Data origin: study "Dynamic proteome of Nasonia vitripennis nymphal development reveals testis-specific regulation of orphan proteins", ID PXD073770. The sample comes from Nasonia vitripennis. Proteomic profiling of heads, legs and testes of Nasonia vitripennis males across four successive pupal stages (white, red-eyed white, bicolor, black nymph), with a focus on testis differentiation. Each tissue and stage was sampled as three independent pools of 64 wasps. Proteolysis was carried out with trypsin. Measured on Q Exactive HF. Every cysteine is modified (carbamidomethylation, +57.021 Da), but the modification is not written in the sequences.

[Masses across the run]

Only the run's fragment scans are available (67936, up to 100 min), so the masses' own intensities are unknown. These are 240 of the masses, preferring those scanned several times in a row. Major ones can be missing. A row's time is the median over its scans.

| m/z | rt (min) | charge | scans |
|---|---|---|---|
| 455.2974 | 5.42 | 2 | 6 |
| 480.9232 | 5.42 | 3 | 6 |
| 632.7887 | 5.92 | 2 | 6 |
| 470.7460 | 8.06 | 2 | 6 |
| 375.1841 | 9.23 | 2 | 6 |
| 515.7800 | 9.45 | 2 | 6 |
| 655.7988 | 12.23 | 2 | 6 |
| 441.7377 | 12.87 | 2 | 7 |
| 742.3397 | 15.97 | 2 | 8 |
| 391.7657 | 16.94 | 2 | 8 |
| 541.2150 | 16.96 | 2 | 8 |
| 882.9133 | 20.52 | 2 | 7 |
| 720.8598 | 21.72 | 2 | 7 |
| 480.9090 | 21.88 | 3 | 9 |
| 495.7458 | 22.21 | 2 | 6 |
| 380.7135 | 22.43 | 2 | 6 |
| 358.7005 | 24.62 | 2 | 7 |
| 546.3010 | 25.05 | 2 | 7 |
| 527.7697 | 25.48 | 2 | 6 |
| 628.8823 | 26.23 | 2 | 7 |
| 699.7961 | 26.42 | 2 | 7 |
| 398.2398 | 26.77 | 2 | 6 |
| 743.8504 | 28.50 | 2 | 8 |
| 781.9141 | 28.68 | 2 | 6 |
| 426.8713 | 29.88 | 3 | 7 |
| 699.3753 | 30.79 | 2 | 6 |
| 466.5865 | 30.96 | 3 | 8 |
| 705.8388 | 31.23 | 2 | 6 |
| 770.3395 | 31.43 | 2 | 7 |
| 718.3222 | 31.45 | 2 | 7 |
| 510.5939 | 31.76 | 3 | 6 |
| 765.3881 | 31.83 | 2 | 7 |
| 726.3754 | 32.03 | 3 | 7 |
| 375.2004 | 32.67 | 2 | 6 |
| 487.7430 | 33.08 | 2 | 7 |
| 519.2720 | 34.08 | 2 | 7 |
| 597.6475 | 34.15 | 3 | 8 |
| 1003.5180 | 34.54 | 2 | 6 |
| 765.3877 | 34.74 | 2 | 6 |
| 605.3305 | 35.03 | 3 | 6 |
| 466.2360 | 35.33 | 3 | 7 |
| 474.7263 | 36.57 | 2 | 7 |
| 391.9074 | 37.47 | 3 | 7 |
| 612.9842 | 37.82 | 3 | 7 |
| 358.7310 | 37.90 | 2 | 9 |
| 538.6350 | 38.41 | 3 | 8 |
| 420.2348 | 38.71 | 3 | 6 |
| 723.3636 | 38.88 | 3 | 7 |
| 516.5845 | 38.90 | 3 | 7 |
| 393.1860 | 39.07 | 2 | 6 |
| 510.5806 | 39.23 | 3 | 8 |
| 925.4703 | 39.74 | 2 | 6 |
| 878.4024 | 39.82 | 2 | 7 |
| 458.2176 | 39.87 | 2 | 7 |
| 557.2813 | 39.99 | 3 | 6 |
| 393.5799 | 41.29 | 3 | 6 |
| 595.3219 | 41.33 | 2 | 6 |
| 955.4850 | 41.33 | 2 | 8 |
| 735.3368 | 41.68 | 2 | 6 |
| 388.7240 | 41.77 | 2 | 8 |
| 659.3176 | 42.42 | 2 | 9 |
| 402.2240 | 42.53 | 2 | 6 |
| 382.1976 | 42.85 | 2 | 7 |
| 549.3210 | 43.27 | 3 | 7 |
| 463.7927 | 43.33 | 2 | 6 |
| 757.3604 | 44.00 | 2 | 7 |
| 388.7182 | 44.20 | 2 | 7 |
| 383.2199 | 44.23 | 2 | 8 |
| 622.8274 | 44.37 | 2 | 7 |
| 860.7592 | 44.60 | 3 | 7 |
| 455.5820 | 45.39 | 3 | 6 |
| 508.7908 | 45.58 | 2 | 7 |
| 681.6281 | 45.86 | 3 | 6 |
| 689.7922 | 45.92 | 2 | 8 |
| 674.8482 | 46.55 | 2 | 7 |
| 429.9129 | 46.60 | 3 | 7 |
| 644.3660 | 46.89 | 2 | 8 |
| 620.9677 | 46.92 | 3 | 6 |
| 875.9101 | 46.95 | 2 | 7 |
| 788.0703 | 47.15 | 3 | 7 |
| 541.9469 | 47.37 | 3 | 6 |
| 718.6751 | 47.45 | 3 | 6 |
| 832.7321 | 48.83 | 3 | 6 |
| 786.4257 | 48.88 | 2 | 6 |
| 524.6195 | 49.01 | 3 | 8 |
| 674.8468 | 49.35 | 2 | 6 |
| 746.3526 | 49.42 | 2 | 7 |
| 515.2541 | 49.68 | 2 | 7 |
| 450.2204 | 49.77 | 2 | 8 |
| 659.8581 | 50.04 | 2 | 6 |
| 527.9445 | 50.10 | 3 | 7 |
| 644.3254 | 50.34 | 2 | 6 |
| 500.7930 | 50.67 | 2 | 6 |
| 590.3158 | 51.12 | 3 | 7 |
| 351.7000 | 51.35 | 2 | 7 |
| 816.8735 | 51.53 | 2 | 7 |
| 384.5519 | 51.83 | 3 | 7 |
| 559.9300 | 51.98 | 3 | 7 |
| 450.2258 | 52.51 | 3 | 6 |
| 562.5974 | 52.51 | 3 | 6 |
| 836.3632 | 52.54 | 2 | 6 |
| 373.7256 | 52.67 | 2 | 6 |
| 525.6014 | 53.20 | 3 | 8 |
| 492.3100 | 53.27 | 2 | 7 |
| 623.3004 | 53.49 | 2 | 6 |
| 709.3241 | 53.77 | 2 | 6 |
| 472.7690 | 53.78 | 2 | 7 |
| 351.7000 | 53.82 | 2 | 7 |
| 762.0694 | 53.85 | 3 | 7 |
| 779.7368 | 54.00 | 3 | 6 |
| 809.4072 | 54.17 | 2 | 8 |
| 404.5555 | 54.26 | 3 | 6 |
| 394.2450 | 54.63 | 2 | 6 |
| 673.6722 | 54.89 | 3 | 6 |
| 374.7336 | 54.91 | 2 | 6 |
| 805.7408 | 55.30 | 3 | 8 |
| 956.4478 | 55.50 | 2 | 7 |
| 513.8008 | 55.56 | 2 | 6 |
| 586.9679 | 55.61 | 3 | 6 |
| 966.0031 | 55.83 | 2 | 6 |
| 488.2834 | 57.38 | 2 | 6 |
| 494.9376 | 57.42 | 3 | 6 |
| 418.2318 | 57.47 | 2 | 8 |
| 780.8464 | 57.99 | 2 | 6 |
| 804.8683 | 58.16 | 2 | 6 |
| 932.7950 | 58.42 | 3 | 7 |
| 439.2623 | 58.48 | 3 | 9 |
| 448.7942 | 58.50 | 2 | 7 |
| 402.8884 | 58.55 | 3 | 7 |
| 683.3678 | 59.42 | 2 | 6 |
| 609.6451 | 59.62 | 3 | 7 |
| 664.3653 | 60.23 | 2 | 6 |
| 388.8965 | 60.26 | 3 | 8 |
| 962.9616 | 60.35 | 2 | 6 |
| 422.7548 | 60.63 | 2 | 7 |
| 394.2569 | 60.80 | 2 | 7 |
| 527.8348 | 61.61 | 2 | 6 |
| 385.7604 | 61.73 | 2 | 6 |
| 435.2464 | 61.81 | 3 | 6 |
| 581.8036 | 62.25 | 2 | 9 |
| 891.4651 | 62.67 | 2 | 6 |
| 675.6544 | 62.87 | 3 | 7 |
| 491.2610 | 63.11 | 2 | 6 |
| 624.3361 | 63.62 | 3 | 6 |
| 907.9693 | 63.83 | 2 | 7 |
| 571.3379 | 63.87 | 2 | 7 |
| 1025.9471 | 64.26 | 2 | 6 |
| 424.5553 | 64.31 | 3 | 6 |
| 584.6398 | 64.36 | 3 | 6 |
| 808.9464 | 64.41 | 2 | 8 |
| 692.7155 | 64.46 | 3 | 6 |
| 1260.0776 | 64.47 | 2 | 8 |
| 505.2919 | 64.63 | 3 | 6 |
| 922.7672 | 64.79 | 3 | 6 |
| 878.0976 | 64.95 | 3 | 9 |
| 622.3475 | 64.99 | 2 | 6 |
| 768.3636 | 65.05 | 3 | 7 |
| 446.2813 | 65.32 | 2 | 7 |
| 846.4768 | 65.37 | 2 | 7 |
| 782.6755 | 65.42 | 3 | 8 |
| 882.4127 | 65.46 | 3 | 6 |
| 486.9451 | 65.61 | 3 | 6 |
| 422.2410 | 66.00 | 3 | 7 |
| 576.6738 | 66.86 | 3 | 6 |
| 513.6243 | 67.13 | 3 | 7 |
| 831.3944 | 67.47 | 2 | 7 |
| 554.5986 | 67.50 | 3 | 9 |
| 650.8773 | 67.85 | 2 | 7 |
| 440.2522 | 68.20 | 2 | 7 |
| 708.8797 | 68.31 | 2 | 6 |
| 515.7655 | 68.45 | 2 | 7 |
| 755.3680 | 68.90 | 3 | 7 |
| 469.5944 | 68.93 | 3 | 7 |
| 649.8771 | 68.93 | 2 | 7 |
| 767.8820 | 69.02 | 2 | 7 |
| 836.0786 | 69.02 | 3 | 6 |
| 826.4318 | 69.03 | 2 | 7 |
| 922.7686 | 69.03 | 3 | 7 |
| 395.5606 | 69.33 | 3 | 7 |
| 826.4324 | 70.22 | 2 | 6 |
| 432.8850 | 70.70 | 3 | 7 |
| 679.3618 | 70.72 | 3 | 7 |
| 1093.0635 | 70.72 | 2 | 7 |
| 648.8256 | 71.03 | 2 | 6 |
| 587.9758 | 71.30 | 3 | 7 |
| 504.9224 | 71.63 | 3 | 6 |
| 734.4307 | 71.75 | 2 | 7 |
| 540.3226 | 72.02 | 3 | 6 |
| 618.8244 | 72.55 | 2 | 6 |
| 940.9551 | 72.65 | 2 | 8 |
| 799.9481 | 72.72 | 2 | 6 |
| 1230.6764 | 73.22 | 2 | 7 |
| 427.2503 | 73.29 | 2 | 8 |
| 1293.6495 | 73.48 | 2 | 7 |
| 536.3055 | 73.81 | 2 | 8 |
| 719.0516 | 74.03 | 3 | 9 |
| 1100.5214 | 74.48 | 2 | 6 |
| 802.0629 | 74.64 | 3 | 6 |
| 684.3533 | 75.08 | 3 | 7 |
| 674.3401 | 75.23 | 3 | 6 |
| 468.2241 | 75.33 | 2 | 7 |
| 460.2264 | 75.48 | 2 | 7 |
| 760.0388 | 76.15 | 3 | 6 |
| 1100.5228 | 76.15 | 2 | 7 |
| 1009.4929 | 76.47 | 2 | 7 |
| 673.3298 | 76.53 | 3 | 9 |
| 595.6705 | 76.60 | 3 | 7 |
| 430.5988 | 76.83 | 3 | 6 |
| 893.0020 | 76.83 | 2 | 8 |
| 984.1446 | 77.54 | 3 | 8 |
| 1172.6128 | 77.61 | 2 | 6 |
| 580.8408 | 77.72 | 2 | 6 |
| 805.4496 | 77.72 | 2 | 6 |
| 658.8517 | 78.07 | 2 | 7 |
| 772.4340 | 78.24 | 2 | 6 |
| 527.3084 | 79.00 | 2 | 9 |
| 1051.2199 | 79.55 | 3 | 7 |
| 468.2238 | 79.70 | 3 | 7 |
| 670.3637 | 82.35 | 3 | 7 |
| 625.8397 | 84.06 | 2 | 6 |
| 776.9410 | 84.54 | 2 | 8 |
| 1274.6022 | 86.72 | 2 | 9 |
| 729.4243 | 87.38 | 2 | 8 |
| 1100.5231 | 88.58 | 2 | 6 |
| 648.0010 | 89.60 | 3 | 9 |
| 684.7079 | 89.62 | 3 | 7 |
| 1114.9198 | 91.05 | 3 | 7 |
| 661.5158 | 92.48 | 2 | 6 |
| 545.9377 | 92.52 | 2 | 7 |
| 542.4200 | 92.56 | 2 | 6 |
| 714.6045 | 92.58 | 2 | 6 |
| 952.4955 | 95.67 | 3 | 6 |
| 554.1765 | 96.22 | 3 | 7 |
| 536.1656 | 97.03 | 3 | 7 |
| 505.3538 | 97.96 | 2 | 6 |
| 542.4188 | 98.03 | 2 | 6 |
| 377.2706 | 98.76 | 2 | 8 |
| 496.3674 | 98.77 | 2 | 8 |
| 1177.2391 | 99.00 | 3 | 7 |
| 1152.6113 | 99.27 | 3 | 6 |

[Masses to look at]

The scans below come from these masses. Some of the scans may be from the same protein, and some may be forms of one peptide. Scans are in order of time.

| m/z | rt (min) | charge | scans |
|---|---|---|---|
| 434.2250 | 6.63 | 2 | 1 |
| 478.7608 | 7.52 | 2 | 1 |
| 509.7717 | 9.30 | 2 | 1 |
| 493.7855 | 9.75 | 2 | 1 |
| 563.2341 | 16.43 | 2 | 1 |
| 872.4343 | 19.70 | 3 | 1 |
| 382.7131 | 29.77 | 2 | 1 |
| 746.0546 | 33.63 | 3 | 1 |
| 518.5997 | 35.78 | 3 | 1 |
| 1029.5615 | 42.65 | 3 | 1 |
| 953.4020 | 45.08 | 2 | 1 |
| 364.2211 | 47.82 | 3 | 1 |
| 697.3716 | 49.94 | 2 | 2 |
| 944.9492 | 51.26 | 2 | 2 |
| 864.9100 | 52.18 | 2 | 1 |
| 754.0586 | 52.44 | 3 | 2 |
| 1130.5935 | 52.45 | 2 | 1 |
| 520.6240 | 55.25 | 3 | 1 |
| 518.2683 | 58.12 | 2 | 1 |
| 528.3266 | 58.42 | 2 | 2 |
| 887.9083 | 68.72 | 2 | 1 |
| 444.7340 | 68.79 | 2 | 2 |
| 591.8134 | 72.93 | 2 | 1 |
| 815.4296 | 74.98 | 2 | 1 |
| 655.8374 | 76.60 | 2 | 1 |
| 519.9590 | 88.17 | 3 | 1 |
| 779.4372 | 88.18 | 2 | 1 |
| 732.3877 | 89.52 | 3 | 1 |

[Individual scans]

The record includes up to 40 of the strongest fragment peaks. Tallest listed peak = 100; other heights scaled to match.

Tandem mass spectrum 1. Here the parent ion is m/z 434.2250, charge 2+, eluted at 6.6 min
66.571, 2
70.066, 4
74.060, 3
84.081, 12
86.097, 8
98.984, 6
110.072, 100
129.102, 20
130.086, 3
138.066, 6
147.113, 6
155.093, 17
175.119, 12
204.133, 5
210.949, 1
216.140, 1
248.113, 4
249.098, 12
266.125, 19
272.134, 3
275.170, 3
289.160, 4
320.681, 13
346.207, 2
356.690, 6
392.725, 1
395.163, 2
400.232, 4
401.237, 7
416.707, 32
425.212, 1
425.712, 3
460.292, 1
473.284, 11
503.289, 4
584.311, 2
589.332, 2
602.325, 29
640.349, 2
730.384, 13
Likeliest peptide: HQEAINR - near certain
Protein: Regulatory protein zeste (A0A7M7TA91)
Explained peaks: 86.097 [L/I immonium] | 110.072 [H immonium] | 175.119 [y(1)] | 248.113 [b(2)-H2O] | 249.098 [b(2)-NH3] | 266.125 [b(2)] | 272.134 [y(2)-NH3] | 289.160 [y(2)] | 356.690 [y(6)-H2O++] | 395.163 [b(3)] | 425.712 [parent-NH3++] | 473.284 [y(4)] | 584.311 [y(5)-H2O] | 602.325 [y(5)] | 730.384 [y(6)]

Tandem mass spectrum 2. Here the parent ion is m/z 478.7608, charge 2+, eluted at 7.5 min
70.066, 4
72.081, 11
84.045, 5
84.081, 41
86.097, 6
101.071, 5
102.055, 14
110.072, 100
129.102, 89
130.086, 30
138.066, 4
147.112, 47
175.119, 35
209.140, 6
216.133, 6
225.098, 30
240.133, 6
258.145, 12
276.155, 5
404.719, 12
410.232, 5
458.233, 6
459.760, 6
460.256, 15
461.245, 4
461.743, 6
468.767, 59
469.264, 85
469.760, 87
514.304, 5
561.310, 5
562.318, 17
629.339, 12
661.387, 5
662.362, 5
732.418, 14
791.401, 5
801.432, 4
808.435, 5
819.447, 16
Likeliest peptide: HSAVHLHR - near certain
Protein: Small ribosomal subunit protein mS29 (100124263, A0A7M7QZR3)
Explained peaks: 72.081 [V immonium] | 86.097 [L/I immonium] | 110.072 [H immonium] | 175.119 [y(1)] | 225.098 [b(2)] | 240.133 [internal-SAV-H2O] | 258.145 [internal-SAV] | 410.232 [y(7)++] | 469.760 [parent-H2O++] | 562.318 [y(4)] | 661.387 [y(5)] | 732.418 [y(6)] | 801.432 [y(7)-H2O] | 819.447 [y(7)]

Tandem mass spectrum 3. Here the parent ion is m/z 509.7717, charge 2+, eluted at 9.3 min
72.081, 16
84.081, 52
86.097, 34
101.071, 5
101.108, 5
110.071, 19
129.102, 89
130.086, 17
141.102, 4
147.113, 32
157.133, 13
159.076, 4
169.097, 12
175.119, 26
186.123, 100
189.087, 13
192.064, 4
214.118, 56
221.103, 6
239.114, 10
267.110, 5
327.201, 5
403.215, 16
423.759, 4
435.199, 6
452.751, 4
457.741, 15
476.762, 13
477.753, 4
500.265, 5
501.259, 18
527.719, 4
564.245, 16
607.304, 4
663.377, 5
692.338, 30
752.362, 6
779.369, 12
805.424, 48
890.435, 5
Likeliest peptide: NVIKECQK - near certain
Protein: Phospholipid/glycerol acyltransferase domain-containing protein (100115025, A0A7M7G5C7)
Explained peaks: 72.081 [V immonium] | 84.081 [K-NH3 immonium] | 86.097 [L/I immonium] | 101.071 [Q immonium] | 101.108 [K immonium] | 129.102 [y(1)-H2O] | 130.086 [y(1)-NH3] | 147.113 [y(1)] | 186.123 [a(2)] | 214.118 [b(2)] | 327.201 [b(3)] | 403.215 [y(6)++] | 435.199 [y(3)] | 452.751 [y(7)++] | 501.259 [parent-NH3++] | 564.245 [y(4)] | 692.338 [y(5)] | 805.424 [y(6)]

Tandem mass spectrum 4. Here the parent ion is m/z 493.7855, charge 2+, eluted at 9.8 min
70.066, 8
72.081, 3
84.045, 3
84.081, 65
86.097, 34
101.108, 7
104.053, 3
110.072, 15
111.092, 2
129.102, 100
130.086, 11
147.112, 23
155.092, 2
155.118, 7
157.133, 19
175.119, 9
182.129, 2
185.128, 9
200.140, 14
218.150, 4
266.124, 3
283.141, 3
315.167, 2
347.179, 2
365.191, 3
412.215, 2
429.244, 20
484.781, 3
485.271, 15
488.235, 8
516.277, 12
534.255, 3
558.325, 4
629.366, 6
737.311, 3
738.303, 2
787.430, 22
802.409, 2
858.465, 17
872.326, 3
Likeliest peptide: KASALSPNAK - near certain
Protein: Phospholipid/glycerol acyltransferase domain-containing protein (100115025, A0A7M7G5C7)
Explained peaks: 70.066 [P immonium] | 84.081 [K-NH3 immonium] | 86.097 [L/I immonium] | 101.108 [a(1)] | 129.102 [y(1)-H2O] | 130.086 [y(1)-NH3] | 147.112 [y(1)] | 157.133 [internal-AL-CO] | 182.129 [b(2)-H2O] | 185.128 [internal-AL] | 200.140 [b(2)] | 218.150 [y(2)] | 283.141 [internal-PNA] | 315.167 [y(3)-NH3] | 412.215 [y(4)-NH3] | 429.244 [y(4)] | 484.781 [parent-H2O++] | 485.271 [parent-NH3++] | 516.277 [y(5)] | 558.325 [b(6)] | 629.366 [y(6)] | 787.430 [y(8)] | 858.465 [y(9)]

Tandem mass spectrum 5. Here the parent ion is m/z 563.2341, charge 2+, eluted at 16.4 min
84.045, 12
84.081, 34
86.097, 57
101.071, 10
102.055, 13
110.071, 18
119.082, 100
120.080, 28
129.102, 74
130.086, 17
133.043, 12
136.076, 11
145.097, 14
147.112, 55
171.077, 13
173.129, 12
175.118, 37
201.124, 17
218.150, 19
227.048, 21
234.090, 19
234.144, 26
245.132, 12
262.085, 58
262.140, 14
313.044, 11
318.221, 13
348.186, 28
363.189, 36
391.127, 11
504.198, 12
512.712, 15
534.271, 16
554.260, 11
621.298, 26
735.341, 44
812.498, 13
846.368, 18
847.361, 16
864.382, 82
Likeliest peptide: TCENSWNSK - near certain
Protein: Transporter (100118467, A0A7M7LLP7)
Explained peaks: 84.045 [E-H2O immonium] | 84.081 [K-NH3 immonium] | 102.055 [E immonium] | 129.102 [y(1)-H2O] | 130.086 [y(1)-NH3] | 133.043 [C(cam) immonium] | 147.112 [y(1)] | 234.090 [a(2)] | 234.144 [y(2)] | 262.085 [b(2)] | 348.186 [y(3)] | 391.127 [b(3)] | 504.198 [y(8)-NH3++] | 512.712 [y(8)++] | 534.271 [y(4)] | 621.298 [y(5)] | 735.341 [y(6)] | 846.368 [y(7)-H2O] | 847.361 [y(7)-NH3] | 864.382 [y(7)]

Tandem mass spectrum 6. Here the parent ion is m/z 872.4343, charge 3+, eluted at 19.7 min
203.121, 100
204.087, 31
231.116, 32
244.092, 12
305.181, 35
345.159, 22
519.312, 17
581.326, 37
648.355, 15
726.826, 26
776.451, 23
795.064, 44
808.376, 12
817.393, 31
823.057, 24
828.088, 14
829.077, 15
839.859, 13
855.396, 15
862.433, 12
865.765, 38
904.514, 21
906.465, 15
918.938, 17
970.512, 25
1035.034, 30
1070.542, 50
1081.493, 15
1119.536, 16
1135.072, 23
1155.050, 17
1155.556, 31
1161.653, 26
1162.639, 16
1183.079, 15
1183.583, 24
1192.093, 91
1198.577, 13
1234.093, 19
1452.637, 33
Likeliest peptide: none found

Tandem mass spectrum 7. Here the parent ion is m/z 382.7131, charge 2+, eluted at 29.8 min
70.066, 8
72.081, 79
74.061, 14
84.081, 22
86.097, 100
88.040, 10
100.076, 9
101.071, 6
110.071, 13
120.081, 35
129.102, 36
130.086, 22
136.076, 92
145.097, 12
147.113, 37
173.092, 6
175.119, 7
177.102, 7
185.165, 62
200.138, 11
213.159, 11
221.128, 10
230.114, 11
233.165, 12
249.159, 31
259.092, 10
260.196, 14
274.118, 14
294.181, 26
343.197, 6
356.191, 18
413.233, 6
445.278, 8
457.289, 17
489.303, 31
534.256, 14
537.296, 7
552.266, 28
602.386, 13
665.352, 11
Likeliest peptide: unassigned

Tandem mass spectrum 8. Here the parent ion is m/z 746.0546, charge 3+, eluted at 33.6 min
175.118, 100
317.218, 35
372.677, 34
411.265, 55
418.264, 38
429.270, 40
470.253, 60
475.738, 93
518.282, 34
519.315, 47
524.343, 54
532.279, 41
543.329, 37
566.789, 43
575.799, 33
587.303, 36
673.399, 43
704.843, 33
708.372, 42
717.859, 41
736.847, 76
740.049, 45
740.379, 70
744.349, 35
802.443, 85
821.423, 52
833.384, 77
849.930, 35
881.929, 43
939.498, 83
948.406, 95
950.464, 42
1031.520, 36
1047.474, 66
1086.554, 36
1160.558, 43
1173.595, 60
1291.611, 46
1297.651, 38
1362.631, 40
Likeliest peptide: LREGLHDEISFHEEQIKR - very likely
Protein: Regulatory protein zeste (A0A7M7TA91)
Explained peaks: 175.118 [y(1)] | 470.253 [y(7)++] | 475.738 [b(8)++] | 532.279 [b(9)++] | 566.789 [b(10)-H2O++] | 575.799 [b(10)++] | 587.303 [y(9)++] | 673.399 [y(5)] | 708.372 [y(11)++] | 717.859 [b(12)++] | 740.049 [parent-H2O+++] | 740.379 [parent-NH3+++] | 802.443 [y(6)] | 821.423 [b(7)] | 939.498 [y(7)] | 950.464 [b(8)] | 1031.520 [b(17)++] | 1173.595 [y(9)] | 1297.651 [b(11)]

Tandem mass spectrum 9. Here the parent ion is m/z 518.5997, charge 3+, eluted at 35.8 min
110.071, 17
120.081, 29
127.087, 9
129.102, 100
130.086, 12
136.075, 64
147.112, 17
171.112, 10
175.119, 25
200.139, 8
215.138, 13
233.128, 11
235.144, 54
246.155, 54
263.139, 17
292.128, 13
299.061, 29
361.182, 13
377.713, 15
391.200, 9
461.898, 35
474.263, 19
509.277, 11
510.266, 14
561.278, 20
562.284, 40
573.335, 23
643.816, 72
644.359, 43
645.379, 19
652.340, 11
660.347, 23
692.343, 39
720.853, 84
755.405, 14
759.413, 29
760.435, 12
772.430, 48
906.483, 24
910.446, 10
Likeliest peptide: IGPYGRPYSYQRP - very likely
Protein: Uncharacterized protein (A0A7M7LV32)
Explained peaks: 136.075 [Y immonium] | 171.112 [b(2)] | 461.898 [y(11)+++] | 562.284 [y(9)++] | 643.816 [y(10)++] | 692.343 [y(11)++] | 720.853 [y(12)++] | 910.446 [y(7)]
Another precursor seems to contribute: KFVVGGNWK (2+), giving 147.112 [y(1)] | 561.278 [y(5)] | 660.347 [y(6)] | 759.413 [y(7)] | 906.483 [y(8)]

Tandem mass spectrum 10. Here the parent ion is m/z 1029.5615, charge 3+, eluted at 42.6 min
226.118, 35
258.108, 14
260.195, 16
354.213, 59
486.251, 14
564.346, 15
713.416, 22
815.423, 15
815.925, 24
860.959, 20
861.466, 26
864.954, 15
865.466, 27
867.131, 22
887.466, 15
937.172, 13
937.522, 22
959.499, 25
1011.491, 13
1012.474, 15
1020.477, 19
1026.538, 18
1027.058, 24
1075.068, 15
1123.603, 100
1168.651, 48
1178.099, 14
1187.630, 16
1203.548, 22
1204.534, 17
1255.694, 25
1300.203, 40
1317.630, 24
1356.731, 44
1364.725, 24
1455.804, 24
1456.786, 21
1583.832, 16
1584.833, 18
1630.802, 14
Likeliest peptide: STSPLPQKPPPPHHQVTSPLASSPVQELK picked at isotope +2 - very likely
Protein: Transporter (100118467, A0A7M7LLP7)
Explained peaks: 226.118 [internal-PQ] | 258.108 [b(3)-H2O] | 260.195 [y(2)] | 354.213 [internal-PQK] | 486.251 [b(5)] | 564.346 [internal-PLPQK] | 713.416 [y(6)] | 815.423 [b(15)++] | 815.925 [b(15)++ M+1] | 860.959 [y(16)++] | 861.466 [y(16)++ M+1] | 864.954 [b(16)++] | 887.466 [y(8)] | 1026.538 [y(19)++] | 1075.068 [y(20)++] | 1123.603 [y(21)++] | 1168.651 [y(11)] | 1178.099 [b(23)-NH3++] | 1187.630 [y(22)++] | 1255.694 [y(12)] | 1300.203 [y(24)++] | 1356.731 [y(13)] | 1364.725 [b(13)] | 1455.804 [y(14)] | 1583.832 [y(15)] | 1584.833 [y(15) M+1]

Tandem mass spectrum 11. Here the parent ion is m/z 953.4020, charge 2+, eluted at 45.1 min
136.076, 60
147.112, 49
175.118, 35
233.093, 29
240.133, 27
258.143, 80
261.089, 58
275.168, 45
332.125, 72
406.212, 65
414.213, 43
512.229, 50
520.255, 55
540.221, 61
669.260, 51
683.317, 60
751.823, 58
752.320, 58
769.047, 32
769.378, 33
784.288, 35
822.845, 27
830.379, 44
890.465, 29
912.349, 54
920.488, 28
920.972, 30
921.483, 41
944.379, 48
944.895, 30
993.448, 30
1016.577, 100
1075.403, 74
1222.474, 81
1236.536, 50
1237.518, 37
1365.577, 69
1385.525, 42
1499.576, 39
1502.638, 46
Likeliest peptide: MEAAHEDQYFYNMQK picked at isotope +1 - near certain
Protein: Regulatory protein zeste (A0A7M7TA91)
Explained peaks: 136.076 [Y immonium] | 147.112 [y(1)] | 233.093 [a(2)] | 258.143 [y(2)-NH3] | 261.089 [b(2)] | 275.168 [y(2)] | 332.125 [b(3)] | 406.212 [y(3)] | 512.229 [a(5)] | 520.255 [y(4)] | 540.221 [b(5)] | 669.260 [b(6)] | 683.317 [y(5)] | 751.823 [y(11)++] | 752.320 [y(11)++ M+1] | 784.288 [b(7)] | 822.845 [y(13)++] | 830.379 [y(6)] | 912.349 [b(8)] | 944.379 [parent-NH3++] | 993.448 [y(7)] | 1075.403 [b(9)] | 1222.474 [b(10)] | 1236.536 [y(9)] | 1365.577 [y(10)] | 1385.525 [b(11)] | 1499.576 [b(12)] | 1502.638 [y(11)]

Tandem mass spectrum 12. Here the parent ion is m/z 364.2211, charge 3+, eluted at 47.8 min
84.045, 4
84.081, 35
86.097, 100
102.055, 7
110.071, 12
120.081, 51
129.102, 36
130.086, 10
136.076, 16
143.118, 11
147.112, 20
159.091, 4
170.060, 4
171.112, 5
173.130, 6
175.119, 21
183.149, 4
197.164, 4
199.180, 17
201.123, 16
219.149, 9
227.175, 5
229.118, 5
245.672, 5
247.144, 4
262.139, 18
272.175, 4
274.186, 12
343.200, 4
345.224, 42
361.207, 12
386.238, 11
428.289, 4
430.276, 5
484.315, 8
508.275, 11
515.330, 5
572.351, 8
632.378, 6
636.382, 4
Likeliest peptide: KILEVFVDK - very likely or DILIKDVFK - long shot
Protein: Uncharacterized protein (A0A7M7T8T3)
Explained peaks (top candidate): 84.045 [E-H2O immonium] | 84.081 [K-NH3 immonium] | 86.097 [L/I immonium] | 102.055 [E immonium] | 120.081 [F immonium] | 129.102 [y(1)-H2O] | 130.086 [y(1)-NH3] | 147.112 [y(1)] | 199.180 [internal-IL-CO] | 201.123 [internal-EV-CO] | 219.149 [internal-VF-CO] | 227.175 [internal-IL] | 229.118 [internal-EV] | 247.144 [internal-VF] | 262.139 [y(2)] | 343.200 [y(3)-H2O] | 361.207 [y(3)] | 484.315 [b(4)] | 508.275 [y(4)]
Another precursor seems to contribute: YKLIGGLAVR (3+), giving 175.119 [y(1)] | 274.186 [y(2)] | 345.224 [y(3)] | 515.330 [y(5)] | 572.351 [y(6)] | 632.378 [b(6)]

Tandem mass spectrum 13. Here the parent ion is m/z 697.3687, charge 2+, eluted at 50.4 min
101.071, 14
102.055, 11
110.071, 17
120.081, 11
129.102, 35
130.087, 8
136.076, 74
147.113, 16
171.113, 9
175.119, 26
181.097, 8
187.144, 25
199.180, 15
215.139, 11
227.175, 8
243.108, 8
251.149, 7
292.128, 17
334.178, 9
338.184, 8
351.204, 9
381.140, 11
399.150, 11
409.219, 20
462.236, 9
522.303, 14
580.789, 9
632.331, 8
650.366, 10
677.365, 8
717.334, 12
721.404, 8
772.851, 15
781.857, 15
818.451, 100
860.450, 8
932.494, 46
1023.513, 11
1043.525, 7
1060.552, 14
Likeliest peptide: LGYQNPAQIAYR - very likely
Protein: Uncharacterized protein (A0A7M7LRY3)
Explained peaks: 101.071 [Q immonium] | 136.076 [Y immonium] | 171.113 [b(2)] | 175.119 [y(1)] | 243.108 [internal-QN] | 292.128 [internal-YQ] | 334.178 [b(3)] | 338.184 [y(2)] | 409.219 [y(3)] | 462.236 [b(4)] | 522.303 [y(4)] | 650.366 [y(5)] | 721.404 [y(6)] | 818.451 [y(7)] | 932.494 [y(8)] | 1043.525 [y(9)-NH3] | 1060.552 [y(9)]

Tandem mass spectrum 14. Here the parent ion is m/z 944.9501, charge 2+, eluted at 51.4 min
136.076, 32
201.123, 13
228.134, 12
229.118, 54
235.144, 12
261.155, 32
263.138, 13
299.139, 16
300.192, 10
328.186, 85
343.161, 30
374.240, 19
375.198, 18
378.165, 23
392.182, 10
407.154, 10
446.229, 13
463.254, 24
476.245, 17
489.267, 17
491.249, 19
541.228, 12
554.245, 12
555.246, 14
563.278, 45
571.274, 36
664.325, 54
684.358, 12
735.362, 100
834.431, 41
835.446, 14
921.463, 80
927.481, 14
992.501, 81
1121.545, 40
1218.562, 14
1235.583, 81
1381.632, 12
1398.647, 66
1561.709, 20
Likeliest peptide: IDVYYNEASVATSTNGGK - near certain
Protein: Tubulin beta chain (100119733, A0A7M7GDN9)
Explained peaks: 136.076 [Y immonium] | 201.123 [a(2)] | 229.118 [b(2)] | 235.144 [internal-VY-CO] | 261.155 [y(3)] | 263.138 [internal-VY] | 300.192 [a(3)] | 328.186 [b(3)] | 375.198 [y(4)] | 378.165 [internal-DVY] | 407.154 [internal-YNE] | 463.254 [a(4)] | 476.245 [y(5)] | 491.249 [b(4)] | 541.228 [internal-DVYY] | 563.278 [y(6)] | 664.325 [y(7)] | 735.362 [y(8)] | 834.431 [y(9)] | 921.463 [y(10)] | 992.501 [y(11)] | 1121.545 [y(12)] | 1218.562 [y(13)-NH3] | 1235.583 [y(13)] | 1381.632 [y(14)-NH3] | 1398.647 [y(14)] | 1561.709 [y(15)]

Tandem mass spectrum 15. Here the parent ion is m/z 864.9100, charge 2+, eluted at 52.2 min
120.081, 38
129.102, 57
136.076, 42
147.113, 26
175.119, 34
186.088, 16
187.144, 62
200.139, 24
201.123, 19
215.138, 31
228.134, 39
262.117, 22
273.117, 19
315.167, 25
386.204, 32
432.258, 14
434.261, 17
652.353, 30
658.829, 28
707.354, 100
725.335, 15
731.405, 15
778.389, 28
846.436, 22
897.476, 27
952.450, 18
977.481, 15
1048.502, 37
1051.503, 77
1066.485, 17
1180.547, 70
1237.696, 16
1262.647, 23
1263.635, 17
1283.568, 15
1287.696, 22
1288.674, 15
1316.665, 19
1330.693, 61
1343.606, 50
Likeliest peptide: LSNAYEWSSQESSLK - near certain
Protein: Small ribosomal subunit protein mS29 (100124263, A0A7M7QZR3)
Explained peaks: 129.102 [y(1)-H2O] | 136.076 [Y immonium] | 147.113 [y(1)] | 201.123 [b(2)] | 273.117 [internal-SNA] | 315.167 [b(3)] | 386.204 [b(4)] | 434.261 [y(4)] | 778.389 [y(7)] | 1051.503 [y(9)] | 1180.547 [y(10)] | 1343.606 [y(11)]

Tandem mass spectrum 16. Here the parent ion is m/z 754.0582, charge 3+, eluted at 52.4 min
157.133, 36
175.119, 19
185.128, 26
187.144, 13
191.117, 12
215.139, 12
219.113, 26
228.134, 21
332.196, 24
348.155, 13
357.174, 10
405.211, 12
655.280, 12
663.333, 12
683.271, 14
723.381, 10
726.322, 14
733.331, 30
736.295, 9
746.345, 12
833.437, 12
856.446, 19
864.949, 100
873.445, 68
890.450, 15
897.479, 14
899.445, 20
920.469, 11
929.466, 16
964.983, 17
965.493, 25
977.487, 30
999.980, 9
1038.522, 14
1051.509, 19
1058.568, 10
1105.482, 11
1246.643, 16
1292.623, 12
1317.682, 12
Likeliest peptide: ALFAEPSVQASTGKPPQQEFK - very likely
Protein: Transporter (100118467, A0A7M7LLP7)
Explained peaks: 157.133 [a(2)] | 185.128 [b(2)] | 191.117 [internal-FA-CO] | 219.113 [internal-FA] | 228.134 [internal-VQ] | 332.196 [b(3)] | 348.155 [internal-FAE] | 405.211 [y(3)-H2O] | 864.949 [y(16)++] | 873.445 [y(7)] | 920.469 [y(17)-H2O++] | 929.466 [y(17)++] | 964.983 [y(18)++] | 965.493 [y(18)++ M+1] | 1038.522 [y(19)++] | 1058.568 [y(9)] | 1246.643 [y(11)] | 1317.682 [y(12)]

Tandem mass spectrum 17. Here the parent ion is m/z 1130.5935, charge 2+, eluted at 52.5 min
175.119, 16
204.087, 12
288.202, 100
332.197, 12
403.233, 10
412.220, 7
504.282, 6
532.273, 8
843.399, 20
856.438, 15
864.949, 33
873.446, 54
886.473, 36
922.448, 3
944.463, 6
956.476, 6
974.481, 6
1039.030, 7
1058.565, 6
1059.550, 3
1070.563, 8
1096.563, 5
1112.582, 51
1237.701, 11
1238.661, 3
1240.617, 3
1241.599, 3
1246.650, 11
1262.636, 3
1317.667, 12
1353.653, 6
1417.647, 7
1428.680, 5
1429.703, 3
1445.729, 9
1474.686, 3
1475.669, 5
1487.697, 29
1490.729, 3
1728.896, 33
The same neutral mass as scan 16, in a different charge state and at about the same time. Shared peaks include scan 16's b(3), y(7), y(9), y(11), y(12) and y(16)++.
Likeliest peptide: ALFAEPSVQASTGKPPQQEFK - very likely
Protein: Transporter (100118467, A0A7M7LLP7)
Explained peaks: 332.197 [b(3)] | 403.233 [b(4)] | 412.220 [internal-PSVQ] | 504.282 [a(5)] | 532.273 [b(5)] | 856.438 [y(16)-NH3++] | 864.949 [y(16)++] | 873.446 [y(7)] | 956.476 [y(18)-NH3++] | 1058.565 [y(9)] | 1241.599 [b(13)-H2O] | 1246.650 [y(11)] | 1317.667 [y(12)] | 1445.729 [y(13)] | 1728.896 [y(16)]

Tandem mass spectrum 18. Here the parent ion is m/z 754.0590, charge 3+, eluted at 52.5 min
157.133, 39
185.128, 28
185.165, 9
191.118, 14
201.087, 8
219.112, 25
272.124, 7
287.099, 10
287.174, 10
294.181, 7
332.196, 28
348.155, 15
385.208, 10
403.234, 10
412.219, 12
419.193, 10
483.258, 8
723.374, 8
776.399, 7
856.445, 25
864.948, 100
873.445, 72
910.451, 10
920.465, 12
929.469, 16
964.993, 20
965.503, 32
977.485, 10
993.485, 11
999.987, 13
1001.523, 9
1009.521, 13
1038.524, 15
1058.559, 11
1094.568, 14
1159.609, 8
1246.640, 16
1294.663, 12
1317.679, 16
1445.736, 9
Same precursor as scan 16 and at about the same time. The peaks in common include scan 16's y(7), y(9), y(11), y(12), y(16)++, y(17)++, y(18)++ and y(19)++.
Likeliest peptide: ALFAEPSVQASTGKPPQQEFK - near certain
Protein: Transporter (100118467, A0A7M7LLP7)
Explained peaks: 157.133 [a(2)] | 185.128 [b(2)] | 191.118 [internal-FA-CO] | 201.087 [internal-AE] | 219.112 [internal-FA] | 294.181 [y(2)] | 332.196 [b(3)] | 348.155 [internal-FAE] | 403.234 [b(4)] | 412.219 [internal-PSVQ] | 483.258 [internal-PSVQA] | 723.374 [y(13)++] | 776.399 [y(6)] | 864.948 [y(16)++] | 873.445 [y(7)] | 920.465 [y(17)-H2O++] | 929.469 [y(17)++] | 964.993 [y(18)++] | 965.503 [y(18)++ M+1] | 1038.524 [y(19)++] | 1058.559 [y(9)] | 1159.609 [y(10)] | 1246.640 [y(11)] | 1317.679 [y(12)] | 1445.736 [y(13)]

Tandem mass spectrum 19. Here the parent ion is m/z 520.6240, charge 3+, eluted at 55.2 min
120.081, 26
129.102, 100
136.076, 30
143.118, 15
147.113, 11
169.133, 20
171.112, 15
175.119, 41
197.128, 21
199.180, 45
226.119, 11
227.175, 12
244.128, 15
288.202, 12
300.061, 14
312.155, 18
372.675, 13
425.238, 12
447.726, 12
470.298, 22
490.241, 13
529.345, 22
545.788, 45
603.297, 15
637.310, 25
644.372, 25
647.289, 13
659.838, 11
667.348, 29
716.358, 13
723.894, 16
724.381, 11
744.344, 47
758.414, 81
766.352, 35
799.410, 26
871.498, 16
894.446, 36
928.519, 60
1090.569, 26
Likeliest peptide: LLKDPVKEFWER - near certain
Protein: Transporter (100118467, A0A7M7LLP7)
Explained peaks: 120.081 [F immonium] | 169.133 [b(3)-H2O++] | 175.119 [y(1)] | 199.180 [a(2)] | 227.175 [b(2)] | 244.128 [internal-KD] | 447.726 [y(6)++] | 470.298 [b(4)] | 490.241 [y(3)] | 545.788 [y(8)++] | 603.297 [y(9)++] | 637.310 [y(4)] | 667.348 [y(10)++] | 723.894 [y(11)++] | 766.352 [y(5)] | 894.446 [y(6)] | 1090.569 [y(8)]
Another precursor seems to contribute: PVDLYQVPGSAPCR (3+), giving 197.128 [b(2)] | 312.155 [b(3)] | 425.238 [b(4)] | 647.289 [y(6)] | 716.358 [b(6)] | 744.344 [y(7)]

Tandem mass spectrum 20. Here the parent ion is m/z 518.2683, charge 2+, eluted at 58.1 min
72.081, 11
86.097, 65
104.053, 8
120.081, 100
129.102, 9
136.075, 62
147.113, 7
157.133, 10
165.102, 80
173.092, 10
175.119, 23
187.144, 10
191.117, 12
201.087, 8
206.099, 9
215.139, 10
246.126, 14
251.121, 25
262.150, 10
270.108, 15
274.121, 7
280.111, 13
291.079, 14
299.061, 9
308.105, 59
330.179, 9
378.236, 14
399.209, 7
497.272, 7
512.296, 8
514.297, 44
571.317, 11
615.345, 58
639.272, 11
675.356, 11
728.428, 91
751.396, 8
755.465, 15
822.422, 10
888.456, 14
Likeliest peptide: FCITPLER - near certain
Protein: Transporter (100118467, A0A7M7LLP7)
Explained peaks: 86.097 [L/I immonium] | 120.081 [F immonium] | 175.119 [y(1)] | 187.144 [internal-IT-CO] | 215.139 [internal-IT] | 246.126 [internal-CI-CO] | 274.121 [internal-CI] | 280.111 [a(2)] | 308.105 [b(2)] | 497.272 [y(4)-NH3] | 514.297 [y(4)] | 615.345 [y(5)] | 728.428 [y(6)] | 888.456 [y(7)]

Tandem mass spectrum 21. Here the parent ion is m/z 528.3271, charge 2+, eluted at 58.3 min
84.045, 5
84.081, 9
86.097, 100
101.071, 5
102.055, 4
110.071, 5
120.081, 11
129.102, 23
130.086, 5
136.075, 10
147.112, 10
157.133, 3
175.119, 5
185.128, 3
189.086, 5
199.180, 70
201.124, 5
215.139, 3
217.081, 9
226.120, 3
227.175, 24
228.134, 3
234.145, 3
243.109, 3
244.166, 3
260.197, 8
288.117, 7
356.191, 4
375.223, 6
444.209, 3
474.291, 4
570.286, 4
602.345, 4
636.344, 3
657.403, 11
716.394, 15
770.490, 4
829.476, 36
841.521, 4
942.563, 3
Likeliest peptide: LILNQVDLK - near certain
Protein: Small ribosomal subunit protein mS29 (100124263, A0A7M7QZR3)
Explained peaks: 84.045 [Q-NH3 immonium] | 84.081 [K-NH3 immonium] | 86.097 [L/I immonium] | 101.071 [Q immonium] | 129.102 [y(1)-H2O] | 130.086 [y(1)-NH3] | 147.112 [y(1)] | 199.180 [a(2)] | 227.175 [b(2)] | 228.134 [internal-LN] | 243.109 [internal-NQ] | 260.197 [y(2)] | 356.191 [internal-LNQ] | 375.223 [y(3)] | 474.291 [y(4)] | 602.345 [y(5)] | 716.394 [y(6)] | 829.476 [y(7)] | 942.563 [y(8)]
Another precursor seems to contribute: SEALGALLQR (2+), giving 175.119 [y(1)] | 217.081 [b(2)] | 288.117 [b(3)] | 657.403 [y(6)] | 770.490 [y(7)] | 841.521 [y(8)]

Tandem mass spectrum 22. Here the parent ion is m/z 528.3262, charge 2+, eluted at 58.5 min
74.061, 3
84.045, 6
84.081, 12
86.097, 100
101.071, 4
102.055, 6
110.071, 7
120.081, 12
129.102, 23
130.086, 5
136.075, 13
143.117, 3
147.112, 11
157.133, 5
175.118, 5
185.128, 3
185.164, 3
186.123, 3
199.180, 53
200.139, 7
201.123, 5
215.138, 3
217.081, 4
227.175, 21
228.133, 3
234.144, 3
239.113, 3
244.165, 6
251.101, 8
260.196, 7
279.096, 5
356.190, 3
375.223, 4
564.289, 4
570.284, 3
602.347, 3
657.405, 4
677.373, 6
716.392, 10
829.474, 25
The same precursor as scan 21 and at about the same time. The peaks in common include scan 21's b(2), y(1), y(2), y(3), y(5), y(6) and y(7).
Likeliest peptide: LILNQVDLK - near certain
Protein: Small ribosomal subunit protein mS29 (100124263, A0A7M7QZR3)
Explained peaks: 84.045 [Q-NH3 immonium] | 84.081 [K-NH3 immonium] | 86.097 [L/I immonium] | 101.071 [Q immonium] | 129.102 [y(1)-H2O] | 130.086 [y(1)-NH3] | 147.112 [y(1)] | 199.180 [a(2)] | 200.139 [internal-LN-CO] | 227.175 [b(2)] | 228.133 [internal-LN] | 260.196 [y(2)] | 356.190 [internal-LNQ] | 375.223 [y(3)] | 602.347 [y(5)] | 716.392 [y(6)] | 829.474 [y(7)]

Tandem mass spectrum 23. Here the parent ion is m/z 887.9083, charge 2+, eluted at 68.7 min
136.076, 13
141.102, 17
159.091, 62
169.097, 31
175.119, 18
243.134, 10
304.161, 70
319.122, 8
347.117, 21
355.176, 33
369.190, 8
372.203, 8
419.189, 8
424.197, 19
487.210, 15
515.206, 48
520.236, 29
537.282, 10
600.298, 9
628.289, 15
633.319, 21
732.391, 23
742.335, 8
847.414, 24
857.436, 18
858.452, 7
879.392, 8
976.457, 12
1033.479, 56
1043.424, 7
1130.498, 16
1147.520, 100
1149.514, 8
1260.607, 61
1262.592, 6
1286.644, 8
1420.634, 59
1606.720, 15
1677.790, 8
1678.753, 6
Likeliest peptide: no peptide assigned

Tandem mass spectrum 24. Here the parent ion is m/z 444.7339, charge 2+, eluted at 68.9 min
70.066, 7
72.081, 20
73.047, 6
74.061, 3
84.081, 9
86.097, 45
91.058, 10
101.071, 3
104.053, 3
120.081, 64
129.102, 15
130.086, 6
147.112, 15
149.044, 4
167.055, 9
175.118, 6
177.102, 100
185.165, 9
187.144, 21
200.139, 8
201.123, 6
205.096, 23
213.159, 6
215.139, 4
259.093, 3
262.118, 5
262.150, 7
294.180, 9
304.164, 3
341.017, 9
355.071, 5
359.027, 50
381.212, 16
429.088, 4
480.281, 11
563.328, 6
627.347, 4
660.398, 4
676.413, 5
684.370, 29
Likeliest peptide: GFGFVSFK - near certain
Protein: RNA-binding protein 42 (A0A7M7J053)
Explained peaks: 72.081 [V immonium] | 84.081 [K-NH3 immonium] | 120.081 [F immonium] | 129.102 [y(1)-H2O] | 130.086 [y(1)-NH3] | 147.112 [y(1)] | 177.102 [a(2)] | 205.096 [b(2)] | 262.118 [b(3)] | 294.180 [y(2)] | 304.164 [internal-GFV] | 381.212 [y(3)] | 480.281 [y(4)] | 627.347 [y(5)] | 684.370 [y(6)]

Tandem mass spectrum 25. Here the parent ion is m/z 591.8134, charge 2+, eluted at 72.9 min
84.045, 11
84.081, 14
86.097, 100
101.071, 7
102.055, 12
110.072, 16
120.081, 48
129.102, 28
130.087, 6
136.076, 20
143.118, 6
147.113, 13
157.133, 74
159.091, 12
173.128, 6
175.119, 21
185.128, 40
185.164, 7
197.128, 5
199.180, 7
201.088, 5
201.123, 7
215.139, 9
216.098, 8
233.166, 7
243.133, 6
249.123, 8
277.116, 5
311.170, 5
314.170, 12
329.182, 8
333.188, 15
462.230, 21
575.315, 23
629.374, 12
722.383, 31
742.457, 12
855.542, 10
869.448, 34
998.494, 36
Likeliest peptide: AIEFFIEGTR - near certain
Protein: Phospholipid/glycerol acyltransferase domain-containing protein (100115025, A0A7M7G5C7)
Explained peaks: 84.045 [E-H2O immonium] | 86.097 [L/I immonium] | 102.055 [E immonium] | 120.081 [F immonium] | 157.133 [a(2)] | 175.119 [y(1)] | 185.128 [b(2)] | 215.139 [internal-IE-CO] | 243.133 [internal-IE] | 249.123 [internal-EF-CO] | 277.116 [internal-EF] | 314.170 [b(3)] | 333.188 [y(3)] | 462.230 [y(4)] | 575.315 [y(5)] | 722.383 [y(6)] | 869.448 [y(7)] | 998.494 [y(8)]
Another precursor seems to contribute: NTLLIAALQAR (2+), giving 216.098 [b(2)] | 329.182 [b(3)] | 629.374 [y(6)] | 742.457 [y(7)] | 855.542 [y(8)]

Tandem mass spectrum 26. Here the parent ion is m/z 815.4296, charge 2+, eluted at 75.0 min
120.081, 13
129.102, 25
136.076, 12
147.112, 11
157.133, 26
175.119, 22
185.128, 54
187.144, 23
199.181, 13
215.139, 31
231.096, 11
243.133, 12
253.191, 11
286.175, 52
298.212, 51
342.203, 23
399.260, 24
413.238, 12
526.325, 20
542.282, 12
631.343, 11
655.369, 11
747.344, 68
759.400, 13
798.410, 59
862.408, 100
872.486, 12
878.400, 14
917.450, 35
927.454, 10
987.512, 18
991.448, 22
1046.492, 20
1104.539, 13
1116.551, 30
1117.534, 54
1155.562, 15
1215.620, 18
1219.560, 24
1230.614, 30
Likeliest peptide: AILLDLEPGTM[Oxidation]DAVR - likely or AILLDLEP[Oxidation]GTMDAVR - long shot
Protein: Tubulin beta chain (100119733, A0A7M7GDN9), if the peptide is right
Explained peaks (top candidate): 157.133 [a(2)] | 175.119 [y(1)] | 185.128 [b(2)] | 298.212 [b(3)] | 342.203 [internal-LLD] | 526.325 [b(5)] | 747.344 [y(7)-H2O] | 798.410 [y(8)-CH4SO] | 862.408 [y(8)] | 927.454 [y(9)-CH4SO] | 991.448 [y(9)] | 1104.539 [y(10)] | 1155.562 [y(11)-CH4SO] | 1219.560 [y(11)]

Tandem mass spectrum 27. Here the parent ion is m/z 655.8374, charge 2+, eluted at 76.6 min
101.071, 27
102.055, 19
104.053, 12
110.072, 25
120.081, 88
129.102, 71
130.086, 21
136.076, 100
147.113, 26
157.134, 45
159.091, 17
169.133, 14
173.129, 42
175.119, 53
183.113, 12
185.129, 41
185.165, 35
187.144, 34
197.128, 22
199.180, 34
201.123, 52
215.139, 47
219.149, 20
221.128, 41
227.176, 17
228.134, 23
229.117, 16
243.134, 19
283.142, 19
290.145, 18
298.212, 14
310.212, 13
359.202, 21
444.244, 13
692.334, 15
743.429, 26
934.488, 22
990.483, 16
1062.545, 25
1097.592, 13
Likeliest peptide: TFQEMCLLIR - very likely
Protein: Small ribosomal subunit protein mS29 (100124263, A0A7M7QZR3)
Explained peaks: 101.071 [Q immonium] | 102.055 [E immonium] | 104.053 [M immonium] | 120.081 [F immonium] | 175.119 [y(1)] | 221.128 [a(2)] | 934.488 [y(7)] | 1062.545 [y(8)]

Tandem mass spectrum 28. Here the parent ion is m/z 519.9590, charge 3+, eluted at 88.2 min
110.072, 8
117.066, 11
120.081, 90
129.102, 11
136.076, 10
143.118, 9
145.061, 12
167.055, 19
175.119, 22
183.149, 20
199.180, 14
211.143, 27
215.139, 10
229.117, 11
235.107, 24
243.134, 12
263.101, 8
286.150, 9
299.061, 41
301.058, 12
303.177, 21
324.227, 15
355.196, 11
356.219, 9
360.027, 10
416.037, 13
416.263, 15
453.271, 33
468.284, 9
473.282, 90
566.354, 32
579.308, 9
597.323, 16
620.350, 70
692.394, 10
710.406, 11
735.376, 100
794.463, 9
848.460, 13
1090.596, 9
Likeliest peptide: GSPLIELIDFGIQR - near certain
Protein: Small ribosomal subunit protein mS29 (100124263, A0A7M7QZR3)
Explained peaks: 117.066 [a(2)] | 120.081 [F immonium] | 145.061 [b(2)] | 175.119 [y(1)] | 183.149 [internal-PL-CO] | 211.143 [internal-PL] | 215.139 [internal-IE-CO] | 229.117 [internal-ID] | 235.107 [internal-DF-CO] | 243.134 [internal-IE] | 263.101 [internal-DF] | 286.150 [y(2)-NH3] | 303.177 [y(2)] | 324.227 [internal-PLI] | 355.196 [b(4)] | 356.219 [internal-LIE] | 416.263 [y(3)] | 453.271 [internal-PLIE] | 468.284 [b(5)] | 473.282 [y(4)] | 566.354 [internal-PLIEL] | 579.308 [b(6)-H2O] | 597.323 [b(6)] | 620.350 [y(5)] | 692.394 [b(7)-H2O] | 710.406 [b(7)] | 735.376 [y(6)] | 848.460 [y(7)] | 1090.596 [y(9)]

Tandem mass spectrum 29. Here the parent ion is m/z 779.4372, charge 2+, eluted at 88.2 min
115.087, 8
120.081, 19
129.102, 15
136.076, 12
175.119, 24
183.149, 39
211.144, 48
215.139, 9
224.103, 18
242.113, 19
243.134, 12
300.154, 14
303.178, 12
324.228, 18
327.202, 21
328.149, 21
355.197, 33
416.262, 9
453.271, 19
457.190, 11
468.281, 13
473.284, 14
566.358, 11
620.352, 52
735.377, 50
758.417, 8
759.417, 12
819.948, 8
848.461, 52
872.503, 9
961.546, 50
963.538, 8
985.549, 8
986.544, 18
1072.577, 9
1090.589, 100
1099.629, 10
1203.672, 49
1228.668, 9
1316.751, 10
Same neutral mass as scan 28, at another charge and at about the same time. Recurring here: that scan's y(1), y(2), y(3), y(4), y(5), y(6), y(7) and y(9).
Likeliest peptide: GSPLIELIDFGIQR - near certain
Protein: Small ribosomal subunit protein mS29 (100124263, A0A7M7QZR3)
Explained peaks: 120.081 [F immonium] | 175.119 [y(1)] | 183.149 [internal-PL-CO] | 211.144 [internal-PL] | 215.139 [internal-IE-CO] | 224.103 [b(3)-H2O] | 242.113 [b(3)] | 243.134 [internal-IE] | 303.178 [y(2)] | 324.228 [internal-PLI] | 327.202 [a(4)] | 355.197 [b(4)] | 416.262 [y(3)] | 453.271 [internal-PLIE] | 468.281 [b(5)] | 473.284 [y(4)] | 566.358 [internal-PLIEL] | 620.352 [y(5)] | 735.377 [y(6)] | 848.461 [y(7)] | 961.546 [y(8)] | 1072.577 [y(9)-H2O] | 1090.589 [y(9)] | 1203.672 [y(10)] | 1316.751 [y(11)]

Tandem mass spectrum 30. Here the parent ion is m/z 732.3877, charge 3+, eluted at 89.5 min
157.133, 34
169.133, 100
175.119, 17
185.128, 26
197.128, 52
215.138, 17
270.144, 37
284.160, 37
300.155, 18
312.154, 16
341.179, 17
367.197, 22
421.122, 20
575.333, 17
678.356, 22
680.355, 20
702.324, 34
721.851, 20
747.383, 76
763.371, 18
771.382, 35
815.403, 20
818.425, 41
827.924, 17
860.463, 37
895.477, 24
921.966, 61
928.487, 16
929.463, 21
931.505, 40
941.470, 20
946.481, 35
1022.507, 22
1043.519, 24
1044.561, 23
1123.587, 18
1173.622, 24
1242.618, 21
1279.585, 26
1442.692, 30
Likeliest peptide: GVPVSTIVAEAQDILHEMASK - very likely
Protein: Phospholipid/glycerol acyltransferase domain-containing protein (100115025, A0A7M7G5C7)
Explained peaks: 284.160 [internal-PVS] | 300.155 [internal-VAE] | 680.355 [y(19)+++] | 702.324 [y(6)] | 721.851 [y(13)++] | 771.382 [y(14)++] | 815.403 [y(7)] | 827.924 [y(15)++] | 921.966 [y(17)++] | 928.487 [y(8)] | 1043.519 [y(9)] | 1242.618 [y(11)] | 1442.692 [y(13)]

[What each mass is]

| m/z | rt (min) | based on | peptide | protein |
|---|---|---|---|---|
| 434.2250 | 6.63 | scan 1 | HQEAINR | Regulatory protein zeste (A0A7M7TA91) |
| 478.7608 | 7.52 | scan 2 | HSAVHLHR | Small ribosomal subunit protein mS29 (A0A7M7QZR3) |
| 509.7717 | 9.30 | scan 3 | NVIKECQK | Phospholipid/glycerol acyltransferase domain-containing protein (A0A7M7G5C7) |
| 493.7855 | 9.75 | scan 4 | KASALSPNAK | Phospholipid/glycerol acyltransferase domain-containing protein (A0A7M7G5C7) |
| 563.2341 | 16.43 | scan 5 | TCENSWNSK | Transporter (A0A7M7LLP7) |
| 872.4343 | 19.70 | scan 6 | unknown | - |
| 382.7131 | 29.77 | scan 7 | unknown | - |
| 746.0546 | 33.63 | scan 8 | LREGLHDEISFHEEQIKR | Regulatory protein zeste (A0A7M7TA91) |
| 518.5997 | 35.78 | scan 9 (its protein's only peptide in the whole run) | IGPYGRPYSYQRP | Uncharacterized protein (A0A7M7LV32) (rests on one peptide) |
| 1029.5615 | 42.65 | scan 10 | STSPLPQKPPPPHHQVTSPLASSPVQELK picked at isotope +2 | Transporter (A0A7M7LLP7) |
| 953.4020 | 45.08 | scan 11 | MEAAHEDQYFYNMQK picked at isotope +1 | Regulatory protein zeste (A0A7M7TA91) |
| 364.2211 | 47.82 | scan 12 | KILEVFVDK | Uncharacterized protein (A0A7M7T8T3) |
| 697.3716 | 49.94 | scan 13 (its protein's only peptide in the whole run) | LGYQNPAQIAYR | Uncharacterized protein (A0A7M7LRY3) (rests on one peptide) |
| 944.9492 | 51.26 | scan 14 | IDVYYNEASVATSTNGGK | Tubulin beta chain (A0A7M7GDN9) |
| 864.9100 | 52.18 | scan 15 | LSNAYEWSSQESSLK | Small ribosomal subunit protein mS29 (A0A7M7QZR3) |
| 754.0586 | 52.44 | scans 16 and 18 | ALFAEPSVQASTGKPPQQEFK | Transporter (A0A7M7LLP7) |
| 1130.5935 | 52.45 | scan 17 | ALFAEPSVQASTGKPPQQEFK | Transporter (A0A7M7LLP7) |
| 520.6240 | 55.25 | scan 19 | LLKDPVKEFWER | Transporter (A0A7M7LLP7) |
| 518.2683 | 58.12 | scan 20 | FCITPLER | Transporter (A0A7M7LLP7) |
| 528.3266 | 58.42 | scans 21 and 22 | LILNQVDLK | Small ribosomal subunit protein mS29 (A0A7M7QZR3) |
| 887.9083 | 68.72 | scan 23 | unknown | - |
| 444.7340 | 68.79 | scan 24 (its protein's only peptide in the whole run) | GFGFVSFK | RNA-binding protein 42 (A0A7M7J053) (rests on one peptide) |
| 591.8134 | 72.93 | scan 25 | AIEFFIEGTR | Phospholipid/glycerol acyltransferase domain-containing protein (A0A7M7G5C7) |
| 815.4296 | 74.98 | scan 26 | AILLDLEPGTM[Oxidation]DAVR (uncertain) | Tubulin beta chain (A0A7M7GDN9), if the peptide is right |
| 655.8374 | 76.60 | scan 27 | TFQEMCLLIR | Small ribosomal subunit protein mS29 (A0A7M7QZR3) |
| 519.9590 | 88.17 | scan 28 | GSPLIELIDFGIQR | Small ribosomal subunit protein mS29 (A0A7M7QZR3) |
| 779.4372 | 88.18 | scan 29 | GSPLIELIDFGIQR | Small ribosomal subunit protein mS29 (A0A7M7QZR3) |
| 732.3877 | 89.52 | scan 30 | GVPVSTIVAEAQDILHEMASK | Phospholipid/glycerol acyltransferase domain-containing protein (A0A7M7G5C7) |

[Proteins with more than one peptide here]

- Scans 1, 8 and 11: 3 peptides of Regulatory protein zeste (A0A7M7TA91). These scans cover residues 449-463 and 469-493 of its 505 residues.
- Scans 2, 15, 21, 22, 27, 28 and 29: 5 peptides of Small ribosomal subunit protein mS29 (100124263, A0A7M7QZR3). These scans cover residues 48-55, 82-91 and 186-223 of its 386 residues.
- Scans 3, 4, 25 and 30: 4 peptides of Phospholipid/glycerol acyltransferase domain-containing protein (100115025, A0A7M7G5C7). These scans cover residues 69-89, 215-224, 324-333 and 599-606 of its 696 residues.
- Scans 5, 10, 16, 17, 18, 19 and 20: 5 peptides of Transporter (100118467, A0A7M7LLP7). These scans cover residues 13-62, 200-216 and 241-252 of its 655 residues.